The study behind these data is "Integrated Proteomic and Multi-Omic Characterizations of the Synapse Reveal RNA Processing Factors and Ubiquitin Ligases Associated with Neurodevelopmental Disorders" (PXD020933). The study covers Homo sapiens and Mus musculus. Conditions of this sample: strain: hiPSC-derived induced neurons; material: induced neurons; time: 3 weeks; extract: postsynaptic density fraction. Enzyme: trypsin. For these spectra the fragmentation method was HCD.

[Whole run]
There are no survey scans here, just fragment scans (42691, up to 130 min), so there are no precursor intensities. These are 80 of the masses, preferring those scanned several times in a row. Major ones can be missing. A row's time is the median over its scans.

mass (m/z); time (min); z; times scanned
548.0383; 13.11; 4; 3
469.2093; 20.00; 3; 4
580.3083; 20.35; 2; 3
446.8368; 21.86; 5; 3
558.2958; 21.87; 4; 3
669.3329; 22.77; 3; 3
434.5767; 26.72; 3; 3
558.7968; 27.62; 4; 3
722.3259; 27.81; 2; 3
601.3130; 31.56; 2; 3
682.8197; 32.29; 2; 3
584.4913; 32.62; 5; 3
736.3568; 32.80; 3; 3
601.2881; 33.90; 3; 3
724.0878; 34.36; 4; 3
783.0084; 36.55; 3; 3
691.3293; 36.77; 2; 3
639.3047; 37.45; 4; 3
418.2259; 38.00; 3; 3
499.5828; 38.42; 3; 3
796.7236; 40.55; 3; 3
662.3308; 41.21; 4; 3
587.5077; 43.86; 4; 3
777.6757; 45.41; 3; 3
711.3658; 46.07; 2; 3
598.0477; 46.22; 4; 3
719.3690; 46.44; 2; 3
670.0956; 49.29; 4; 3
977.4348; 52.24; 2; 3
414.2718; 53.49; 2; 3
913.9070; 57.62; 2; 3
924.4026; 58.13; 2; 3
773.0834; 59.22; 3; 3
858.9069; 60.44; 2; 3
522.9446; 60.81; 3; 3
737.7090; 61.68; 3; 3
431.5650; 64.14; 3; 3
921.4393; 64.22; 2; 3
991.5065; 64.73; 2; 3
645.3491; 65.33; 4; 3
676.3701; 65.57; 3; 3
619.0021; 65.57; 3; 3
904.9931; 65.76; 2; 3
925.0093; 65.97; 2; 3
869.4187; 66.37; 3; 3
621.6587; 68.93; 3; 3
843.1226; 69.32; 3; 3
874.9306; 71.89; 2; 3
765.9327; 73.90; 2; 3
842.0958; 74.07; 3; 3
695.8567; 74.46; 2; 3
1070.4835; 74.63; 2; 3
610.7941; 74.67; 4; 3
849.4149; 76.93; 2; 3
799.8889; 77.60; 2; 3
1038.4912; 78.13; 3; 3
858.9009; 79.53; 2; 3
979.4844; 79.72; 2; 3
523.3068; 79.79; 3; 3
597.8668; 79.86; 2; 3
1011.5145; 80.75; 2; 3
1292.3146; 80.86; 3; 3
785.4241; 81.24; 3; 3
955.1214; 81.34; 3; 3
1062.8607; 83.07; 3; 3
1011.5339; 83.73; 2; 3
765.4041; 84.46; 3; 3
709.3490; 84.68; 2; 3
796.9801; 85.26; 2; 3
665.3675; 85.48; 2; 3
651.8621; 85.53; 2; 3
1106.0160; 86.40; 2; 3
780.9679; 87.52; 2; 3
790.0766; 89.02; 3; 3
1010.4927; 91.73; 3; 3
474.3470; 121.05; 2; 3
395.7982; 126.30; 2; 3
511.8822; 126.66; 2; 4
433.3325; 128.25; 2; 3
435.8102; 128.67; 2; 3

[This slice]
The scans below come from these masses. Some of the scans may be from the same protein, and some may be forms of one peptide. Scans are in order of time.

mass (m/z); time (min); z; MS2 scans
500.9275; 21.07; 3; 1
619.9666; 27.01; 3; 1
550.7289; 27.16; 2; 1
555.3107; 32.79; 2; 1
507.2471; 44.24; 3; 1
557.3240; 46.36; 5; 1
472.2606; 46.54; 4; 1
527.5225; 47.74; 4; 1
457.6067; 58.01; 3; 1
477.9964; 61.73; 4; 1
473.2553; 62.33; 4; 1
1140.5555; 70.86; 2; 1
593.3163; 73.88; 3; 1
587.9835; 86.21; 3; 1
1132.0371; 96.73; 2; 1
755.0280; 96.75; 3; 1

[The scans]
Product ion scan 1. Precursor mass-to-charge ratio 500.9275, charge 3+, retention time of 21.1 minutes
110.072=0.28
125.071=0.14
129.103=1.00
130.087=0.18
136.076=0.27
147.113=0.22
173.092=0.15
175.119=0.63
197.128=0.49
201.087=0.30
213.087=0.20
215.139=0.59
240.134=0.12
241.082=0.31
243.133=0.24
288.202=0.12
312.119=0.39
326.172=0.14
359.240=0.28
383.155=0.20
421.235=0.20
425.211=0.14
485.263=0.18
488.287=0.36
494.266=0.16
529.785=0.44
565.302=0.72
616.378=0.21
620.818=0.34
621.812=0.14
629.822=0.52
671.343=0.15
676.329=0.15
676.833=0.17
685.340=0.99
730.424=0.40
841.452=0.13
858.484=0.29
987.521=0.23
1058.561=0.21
ID: unidentified

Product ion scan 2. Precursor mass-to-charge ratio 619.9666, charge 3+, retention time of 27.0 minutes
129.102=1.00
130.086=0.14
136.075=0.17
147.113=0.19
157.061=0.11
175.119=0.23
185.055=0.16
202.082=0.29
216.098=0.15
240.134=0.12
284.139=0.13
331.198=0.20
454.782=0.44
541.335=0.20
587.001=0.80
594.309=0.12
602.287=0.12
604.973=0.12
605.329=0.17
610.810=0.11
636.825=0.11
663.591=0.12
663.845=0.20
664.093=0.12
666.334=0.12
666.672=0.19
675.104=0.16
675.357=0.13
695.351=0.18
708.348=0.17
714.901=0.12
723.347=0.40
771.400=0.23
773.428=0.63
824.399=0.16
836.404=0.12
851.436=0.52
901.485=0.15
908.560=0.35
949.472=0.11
ID: NSDPWAASQQPASSAGKR, probable
Protein: Epsin-2 (EPN2, O95208)
Peak identities: y1 = 175.119, y8 = 773.428, y9 = 901.485, y12(2+) = 594.309, y15(2+) = 771.400, b2 = 202.082, b2-NH3 = 185.055, internal-SAG = 216.098

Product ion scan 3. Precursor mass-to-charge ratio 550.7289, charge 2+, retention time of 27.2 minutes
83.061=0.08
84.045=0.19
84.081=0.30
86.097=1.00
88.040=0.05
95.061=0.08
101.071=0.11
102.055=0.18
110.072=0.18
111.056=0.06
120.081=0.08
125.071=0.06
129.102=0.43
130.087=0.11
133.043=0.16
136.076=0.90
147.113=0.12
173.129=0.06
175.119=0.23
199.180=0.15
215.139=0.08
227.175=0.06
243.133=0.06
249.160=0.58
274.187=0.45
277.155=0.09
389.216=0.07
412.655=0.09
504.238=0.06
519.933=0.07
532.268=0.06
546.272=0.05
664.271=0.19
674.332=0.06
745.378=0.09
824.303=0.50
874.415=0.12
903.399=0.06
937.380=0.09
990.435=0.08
ID: YLC[Carbamidomethyl]C[Carbamidomethyl]DDVR, secure
Protein: Ras-associated and pleckstrin homology domains-containing protein 1 (RAPH1, Q70E73)
Peak identities: y1 = 175.119, y2 = 274.187, y3 = 389.216, y4 = 504.238, y5 = 664.271, y6 = 824.303, y6(2+) = 412.655, y7 = 937.380, b2 = 277.155, a2 = 249.160, immonium L/I = 86.097, immonium D = 88.040, immonium C(cam) = 133.043, immonium Y = 136.076

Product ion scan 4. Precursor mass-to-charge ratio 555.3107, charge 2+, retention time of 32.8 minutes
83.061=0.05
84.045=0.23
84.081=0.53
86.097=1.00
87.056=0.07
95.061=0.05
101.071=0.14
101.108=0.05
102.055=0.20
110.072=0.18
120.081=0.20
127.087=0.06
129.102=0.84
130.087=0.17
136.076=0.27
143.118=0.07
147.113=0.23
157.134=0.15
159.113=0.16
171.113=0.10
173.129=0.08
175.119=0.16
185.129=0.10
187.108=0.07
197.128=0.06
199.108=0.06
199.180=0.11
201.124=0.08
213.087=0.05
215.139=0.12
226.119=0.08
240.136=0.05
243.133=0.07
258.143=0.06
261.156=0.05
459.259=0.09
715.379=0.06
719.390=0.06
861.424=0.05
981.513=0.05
ID: KFQANIFNK, probable
Protein: Myosin phosphatase Rho-interacting protein (MPRIP, Q6WCQ1)
Peak identities: y1 = 147.113, y2 = 261.156, y8 = 981.513, y1-H2O = 129.102, y1-NH3 = 130.087, a1 = 101.108, immonium Q-NH3 = 84.045, immonium K-NH3 = 84.081, immonium L/I = 86.097, immonium N = 87.056, immonium Q = 101.071, immonium F = 120.081

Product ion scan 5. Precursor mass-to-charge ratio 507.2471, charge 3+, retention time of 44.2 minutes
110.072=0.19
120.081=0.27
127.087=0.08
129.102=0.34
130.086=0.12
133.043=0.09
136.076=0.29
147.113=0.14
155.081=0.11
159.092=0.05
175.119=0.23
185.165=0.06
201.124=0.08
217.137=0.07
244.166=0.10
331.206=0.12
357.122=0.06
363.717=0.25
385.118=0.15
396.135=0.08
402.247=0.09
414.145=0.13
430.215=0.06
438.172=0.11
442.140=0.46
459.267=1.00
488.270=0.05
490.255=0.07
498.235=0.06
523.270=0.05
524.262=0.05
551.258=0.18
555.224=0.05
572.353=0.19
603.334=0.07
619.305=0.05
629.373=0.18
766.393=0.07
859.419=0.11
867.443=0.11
ID: TGSVQTSPSSTPGTGR, uncertain
Protein: Regulating synaptic membrane exocytosis protein 2 (Rims2, Q9EQZ7, Mus musculus), if the peptide is right
Peak identities: y1 = 175.119, y9 = 859.419, y9(2+) = 430.215, y11(2+) = 524.262

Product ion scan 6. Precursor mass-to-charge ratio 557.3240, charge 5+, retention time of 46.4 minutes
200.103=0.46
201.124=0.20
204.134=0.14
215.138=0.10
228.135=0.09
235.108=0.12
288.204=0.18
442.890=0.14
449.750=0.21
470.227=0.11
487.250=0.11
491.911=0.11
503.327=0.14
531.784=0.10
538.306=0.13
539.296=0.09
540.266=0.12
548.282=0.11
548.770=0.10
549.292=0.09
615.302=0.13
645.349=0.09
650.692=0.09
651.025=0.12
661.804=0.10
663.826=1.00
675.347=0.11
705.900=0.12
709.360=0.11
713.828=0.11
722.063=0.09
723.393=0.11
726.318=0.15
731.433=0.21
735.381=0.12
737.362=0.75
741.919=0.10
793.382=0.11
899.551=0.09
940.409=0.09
ID: KPEDKKEVFRPLKPAGEVDLTALAK via the M+3 peak, uncertain
Protein: a variant or close relative of Mitogen-activated protein kinase kinase kinase kinase 4 (MAP4K4, O95819), if the peptide is right
Peak identities: y5 = 503.327, y7 = 731.433, b4 = 470.227, b17(3+) = 650.692, b19(3+) = 722.063, y2-NH3 = 201.124, b17(3+) M+1 = 651.025

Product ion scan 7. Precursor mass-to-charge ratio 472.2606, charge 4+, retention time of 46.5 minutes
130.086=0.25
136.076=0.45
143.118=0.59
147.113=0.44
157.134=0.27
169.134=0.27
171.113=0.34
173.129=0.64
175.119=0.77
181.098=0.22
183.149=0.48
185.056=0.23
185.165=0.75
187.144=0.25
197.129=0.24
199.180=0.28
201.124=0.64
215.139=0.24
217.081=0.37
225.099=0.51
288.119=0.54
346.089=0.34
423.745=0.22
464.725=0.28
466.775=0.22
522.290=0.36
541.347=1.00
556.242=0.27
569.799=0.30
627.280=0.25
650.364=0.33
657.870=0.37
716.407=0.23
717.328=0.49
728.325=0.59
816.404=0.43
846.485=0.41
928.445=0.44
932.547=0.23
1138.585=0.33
ID: VISHPTLPISITAHEDR, probable
Protein: Striatin (STRN, O43815)
Peak identities: y1 = 175.119, y4 = 556.242, y5 = 627.280, y6 = 728.325, y8 = 928.445, y8(2+) = 464.725, y10 = 1138.585, y10(2+) = 569.799, a2 = 185.165

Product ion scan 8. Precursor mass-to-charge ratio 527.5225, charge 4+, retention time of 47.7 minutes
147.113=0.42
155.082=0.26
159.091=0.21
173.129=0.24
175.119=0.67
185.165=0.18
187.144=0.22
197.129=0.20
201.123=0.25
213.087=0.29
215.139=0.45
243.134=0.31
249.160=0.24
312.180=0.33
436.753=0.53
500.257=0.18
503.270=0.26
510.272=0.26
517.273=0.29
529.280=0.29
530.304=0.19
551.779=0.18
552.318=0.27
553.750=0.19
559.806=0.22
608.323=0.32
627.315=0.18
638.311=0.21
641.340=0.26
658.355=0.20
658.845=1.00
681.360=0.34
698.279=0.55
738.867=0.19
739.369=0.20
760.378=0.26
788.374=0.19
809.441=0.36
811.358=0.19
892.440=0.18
ID: QLQQEQAYLLSLQHDHR, probable
Protein: Mitogen-activated protein kinase kinase kinase kinase 4 (MAP4K4, O95819)
Peak identities: y1 = 175.119, y2 = 312.180, y7 = 892.440, y8(2+) = 503.270, y9(2+) = 559.806, y10(2+) = 641.340, b5 = 627.315, y6-NH3 = 788.374

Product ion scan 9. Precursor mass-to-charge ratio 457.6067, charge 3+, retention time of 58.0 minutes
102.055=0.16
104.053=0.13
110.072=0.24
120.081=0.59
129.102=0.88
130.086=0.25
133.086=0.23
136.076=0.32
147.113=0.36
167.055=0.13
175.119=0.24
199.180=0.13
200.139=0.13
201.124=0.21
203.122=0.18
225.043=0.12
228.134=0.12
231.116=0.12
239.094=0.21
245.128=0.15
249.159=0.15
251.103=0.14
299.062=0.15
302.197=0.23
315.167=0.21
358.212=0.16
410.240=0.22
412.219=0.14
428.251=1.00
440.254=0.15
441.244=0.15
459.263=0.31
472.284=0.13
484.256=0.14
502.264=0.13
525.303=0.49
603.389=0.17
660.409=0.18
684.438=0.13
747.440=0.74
ID: DAKIPVSGPFLVK, secure
Protein: Insulin-like growth factor 2 mRNA-binding protein 3 (IGF2BP3, O00425)
Peak identities: y1 = 147.113, y5 = 603.389, y5(2+) = 302.197, y6 = 660.409, y7 = 747.440, y9(2+) = 472.284, b3 = 315.167, b4 = 428.251, b5 = 525.303, y1-H2O = 129.102, y1-NH3 = 130.086, b4-H2O = 410.240, internal-AK = 200.139, internal-PF = 245.128, internal-PFL = 358.212, immonium F = 120.081

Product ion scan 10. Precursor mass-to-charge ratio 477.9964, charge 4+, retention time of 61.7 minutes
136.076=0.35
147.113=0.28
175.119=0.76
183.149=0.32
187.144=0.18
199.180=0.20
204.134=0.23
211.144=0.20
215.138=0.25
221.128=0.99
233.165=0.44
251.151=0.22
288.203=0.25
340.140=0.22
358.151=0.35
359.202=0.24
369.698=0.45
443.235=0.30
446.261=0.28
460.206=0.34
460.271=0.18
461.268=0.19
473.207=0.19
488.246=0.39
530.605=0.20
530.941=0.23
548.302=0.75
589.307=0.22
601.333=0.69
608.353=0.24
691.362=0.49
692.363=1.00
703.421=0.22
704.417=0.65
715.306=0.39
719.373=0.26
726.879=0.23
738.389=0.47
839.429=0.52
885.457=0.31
ID: VGYHLEDPLFHLESPR, secure
Protein: Semaphorin-3E (SEMA3E, O15041)
Peak identities: y1 = 175.119, y3 = 359.202, y4 = 488.246, y5 = 601.333, y6 = 738.389, y6(2+) = 369.698, y7 = 885.457, y7(2+) = 443.235, y9(2+) = 548.302, y12(2+) = 726.879, y13(3+) = 530.605, internal-GYH = 358.151, internal-PLFHL = 608.353, immonium Y = 136.076, y13(3+) M+1 = 530.941

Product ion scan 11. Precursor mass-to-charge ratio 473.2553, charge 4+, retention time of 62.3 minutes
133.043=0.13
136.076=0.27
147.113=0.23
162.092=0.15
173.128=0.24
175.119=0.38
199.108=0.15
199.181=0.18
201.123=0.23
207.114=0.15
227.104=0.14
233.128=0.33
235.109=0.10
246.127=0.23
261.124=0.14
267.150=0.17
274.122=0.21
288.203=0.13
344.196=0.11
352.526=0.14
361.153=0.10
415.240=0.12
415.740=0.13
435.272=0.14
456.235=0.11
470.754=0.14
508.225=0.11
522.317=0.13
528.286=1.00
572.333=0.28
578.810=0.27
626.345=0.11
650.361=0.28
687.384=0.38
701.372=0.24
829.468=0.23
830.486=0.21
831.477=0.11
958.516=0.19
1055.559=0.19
ID: FSLC[Carbamidomethyl]ILTPEKEHFIR, secure
Protein: Myosin phosphatase Rho-interacting protein (MPRIP, Q6WCQ1)
Peak identities: y1 = 175.119, y2 = 288.203, y3 = 435.272, y4 = 572.333, y5 = 701.372, y6 = 829.468, y6(2+) = 415.240, y7 = 958.516, y8 = 1055.559, y8(2+) = 528.286, y8(3+) = 352.526, y9(2+) = 578.810, b2 = 235.109, b4 = 508.225, y7-H2O(2+) = 470.754, y10-H2O(2+) = 626.345, a2 = 207.114, internal-SL-CO = 173.128, internal-TP = 199.108, internal-SL = 201.123, internal-PE = 227.104, internal-LC[Carbamidomethyl]-CO = 246.127, internal-LC[Carbamidomethyl] = 274.122, internal-SLC[Carbamidomethyl] = 361.153, immonium C(cam) = 133.043

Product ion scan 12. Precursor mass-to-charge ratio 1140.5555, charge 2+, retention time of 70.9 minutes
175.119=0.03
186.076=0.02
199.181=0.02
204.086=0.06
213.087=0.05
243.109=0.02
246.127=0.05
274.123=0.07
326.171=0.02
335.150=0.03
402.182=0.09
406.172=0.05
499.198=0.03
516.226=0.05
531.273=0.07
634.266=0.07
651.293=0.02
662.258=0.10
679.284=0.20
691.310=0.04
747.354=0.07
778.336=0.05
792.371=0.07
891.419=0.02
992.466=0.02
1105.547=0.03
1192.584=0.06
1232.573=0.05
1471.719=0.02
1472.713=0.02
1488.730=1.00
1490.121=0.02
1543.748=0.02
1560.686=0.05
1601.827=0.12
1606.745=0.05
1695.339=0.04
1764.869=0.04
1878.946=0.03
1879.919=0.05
ID: C[Carbamidomethyl]LQNYIPAQSLTLSC[Carbamidomethyl]PVC[Carbamidomethyl]R, secure
Protein: Tripartite motif-containing protein 3 (TRIM3, O75382)
Peak identities: y1 = 175.119, y2 = 335.150, y4 = 531.273, y5 = 691.310, y6 = 778.336, y7 = 891.419, y8 = 992.466, y9 = 1105.547, y10 = 1192.584, y13 = 1488.730, y14 = 1601.827, y15 = 1764.869, y16 = 1878.946, b2 = 274.123, b3 = 402.182, b4 = 516.226, b5 = 679.284, b6 = 792.371, y13-NH3 = 1471.719, b4-NH3 = 499.198, b5-NH3 = 662.258, a2 = 246.127, a5 = 651.293, internal-QN = 243.109, internal-QNY = 406.172, y13-NH3 M+1 = 1472.713

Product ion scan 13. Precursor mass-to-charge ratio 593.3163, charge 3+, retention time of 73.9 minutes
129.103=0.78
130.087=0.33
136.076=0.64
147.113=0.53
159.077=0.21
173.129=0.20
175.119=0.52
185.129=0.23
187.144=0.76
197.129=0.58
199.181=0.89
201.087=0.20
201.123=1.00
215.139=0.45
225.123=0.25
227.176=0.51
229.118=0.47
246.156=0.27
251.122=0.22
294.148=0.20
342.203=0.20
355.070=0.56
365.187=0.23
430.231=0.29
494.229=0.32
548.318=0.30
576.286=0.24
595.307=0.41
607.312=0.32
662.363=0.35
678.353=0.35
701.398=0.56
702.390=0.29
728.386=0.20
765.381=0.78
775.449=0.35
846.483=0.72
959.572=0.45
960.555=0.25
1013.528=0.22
ID: LLAEETAATISAIEAM[Oxidation]K, secure
Protein: Myosin phosphatase Rho-interacting protein (MPRIP, Q6WCQ1)
Peak identities: y1 = 147.113, y2 = 294.148, y3 = 365.187, y4 = 494.229, y5 = 607.312, y6 = 678.353, y7 = 765.381, b2 = 227.176, b7 = 728.386, y1-H2O = 129.103, y1-NH3 = 130.087, y4-CH4SO = 430.231, a2 = 199.181

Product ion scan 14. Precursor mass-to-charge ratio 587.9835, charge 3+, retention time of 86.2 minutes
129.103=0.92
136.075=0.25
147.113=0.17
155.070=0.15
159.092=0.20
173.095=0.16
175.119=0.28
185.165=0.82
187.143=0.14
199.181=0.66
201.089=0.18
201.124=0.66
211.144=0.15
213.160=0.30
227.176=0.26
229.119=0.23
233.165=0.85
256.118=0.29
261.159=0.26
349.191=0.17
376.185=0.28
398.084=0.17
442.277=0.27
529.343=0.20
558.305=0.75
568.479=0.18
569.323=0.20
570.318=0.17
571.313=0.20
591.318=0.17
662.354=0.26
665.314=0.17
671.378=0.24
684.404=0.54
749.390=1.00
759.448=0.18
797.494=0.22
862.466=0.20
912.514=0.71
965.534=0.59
Relative to scan 13, the neutral mass is about 16.00 Da lighter. The peaks in common include that scan's b2 and y1. Shifted by that mass: that scan's y3 to 349.191, y5 to 591.318, y6 to 662.354, y7 to 749.390.
ID: LLAEETAATISAIEAMK, probable
Protein: Myosin phosphatase Rho-interacting protein (MPRIP, Q6WCQ1)
Peak identities: y1 = 147.113, y3 = 349.191, y5 = 591.318, y6 = 662.354, y7 = 749.390, y8 = 862.466, b2 = 227.176, y1-H2O = 129.103, a2 = 199.181

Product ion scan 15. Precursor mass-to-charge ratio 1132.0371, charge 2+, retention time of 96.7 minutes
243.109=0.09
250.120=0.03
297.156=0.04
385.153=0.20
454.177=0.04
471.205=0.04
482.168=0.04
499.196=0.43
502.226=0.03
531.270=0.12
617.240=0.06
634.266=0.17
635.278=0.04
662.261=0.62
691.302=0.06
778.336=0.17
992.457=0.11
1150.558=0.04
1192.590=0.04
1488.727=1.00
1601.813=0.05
Compared with scan 12, this peptide measures about 17.04 Da lighter. Shared peaks include that scan's y4, y5, y6, y8, y10, y13 and y14. Shifted by that mass: that scan's b3 to 385.153, b4 to 499.196, b5 to 662.261.
ID: C[Carbamidomethyl]LQ[Ammonia-loss]NYIPAQSLTLSC[Carbamidomethyl]PVC[Carbamidomethyl]R, favoured; C[Carbamidomethyl]LQN[Ammonia-loss]YIPAQSLTLSC[Carbamidomethyl]PVC[Carbamidomethyl]R, outside chance
Protein: Tripartite motif-containing protein 3 (TRIM3, O75382), if the peptide is right
Peak identities for the leading candidate: y4 = 531.270, y5 = 691.302, y6 = 778.336, y8 = 992.457, y10 = 1192.590, y13 = 1488.727, y14 = 1601.813, b3 = 385.153, b4 = 499.196, b5 = 662.261, b4-NH3 = 482.168, a4 = 471.205, a5 = 634.266, internal-PAQ = 297.156, internal-LQ[Ammonia-loss]NY = 502.226

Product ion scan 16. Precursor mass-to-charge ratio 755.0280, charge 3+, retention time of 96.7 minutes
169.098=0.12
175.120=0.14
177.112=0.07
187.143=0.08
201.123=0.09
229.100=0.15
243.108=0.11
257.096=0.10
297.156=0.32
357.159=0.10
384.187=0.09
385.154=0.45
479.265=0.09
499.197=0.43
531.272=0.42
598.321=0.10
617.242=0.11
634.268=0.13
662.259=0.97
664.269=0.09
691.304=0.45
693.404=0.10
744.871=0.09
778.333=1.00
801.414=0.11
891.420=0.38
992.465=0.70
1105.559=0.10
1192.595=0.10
Compared with scan 12, the neutral mass is about 17.03 Da lighter. Shared peaks include that scan's y1, y4, y5, y6, y7, y8, y9 and y10. Shifted by that mass: scan 12's b2 to 257.096, b3 to 385.154, b4 to 499.197, b5 to 662.259.
ID: C[Pyro-carbamidomethyl]LQNYIPAQSLTLSC[Carbamidomethyl]PVC[Carbamidomethyl]R, favoured
Protein: Tripartite motif-containing protein 3 (TRIM3, O75382), if the peptide is right
Peak identities: y1 = 175.120, y4 = 531.272, y5 = 691.304, y6 = 778.333, y7 = 891.420, y8 = 992.465, y9 = 1105.559, y10 = 1192.595, y13(2+) = 744.871, y14(2+) = 801.414, b2 = 257.096, b3 = 385.154, b4 = 499.197, b5 = 662.259, a2 = 229.100, a3 = 357.159, a5 = 634.268, internal-PA = 169.098, internal-SL = 201.123, internal-QN = 243.108, internal-PAQ = 297.156, internal-PAQS = 384.187, internal-PAQSLT = 598.321

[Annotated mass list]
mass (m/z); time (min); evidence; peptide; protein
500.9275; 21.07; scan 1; unlabelled; -
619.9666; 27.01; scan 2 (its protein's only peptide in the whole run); NSDPWAASQQPASSAGKR; EPN2 (rests on one peptide)
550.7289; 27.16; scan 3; YLC[Carbamidomethyl]C[Carbamidomethyl]DDVR; RAPH1
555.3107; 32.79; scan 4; KFQANIFNK; MPRIP
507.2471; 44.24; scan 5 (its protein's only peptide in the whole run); TGSVQTSPSSTPGTGR (uncertain); Rims2, if the peptide is right (rests on one peptide)
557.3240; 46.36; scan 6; KPEDKKEVFRPLKPAGEVDLTALAK via the M+3 peak (uncertain); a variant or close relative of MAP4K4, if the peptide is right
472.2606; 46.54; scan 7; VISHPTLPISITAHEDR; STRN
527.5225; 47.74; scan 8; QLQQEQAYLLSLQHDHR; MAP4K4
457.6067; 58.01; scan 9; DAKIPVSGPFLVK; IGF2BP3
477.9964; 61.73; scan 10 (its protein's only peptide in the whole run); VGYHLEDPLFHLESPR; SEMA3E (rests on one peptide)
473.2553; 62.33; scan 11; FSLC[Carbamidomethyl]ILTPEKEHFIR; MPRIP
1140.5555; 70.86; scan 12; C[Carbamidomethyl]LQNYIPAQSLTLSC[Carbamidomethyl]PVC[Carbamidomethyl]R; TRIM3
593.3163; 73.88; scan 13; LLAEETAATISAIEAM[Oxidation]K; MPRIP
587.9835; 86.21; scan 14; LLAEETAATISAIEAMK; MPRIP
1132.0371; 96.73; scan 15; C[Carbamidomethyl]LQ[Ammonia-loss]NYIPAQSLTLSC[Carbamidomethyl]PVC[Carbamidomethyl]R (uncertain); TRIM3, if the peptide is right
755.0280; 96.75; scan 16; C[Pyro-carbamidomethyl]LQNYIPAQSLTLSC[Carbamidomethyl]PVC[Carbamidomethyl]R (uncertain); TRIM3, if the peptide is right

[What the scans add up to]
- Scans 4, 11, 13 and 14: 3 peptides of Myosin phosphatase Rho-interacting protein (MPRIP, Q6WCQ1). These scans cover residues 11-19, 117-131 and 760-776 of its 1025 residues.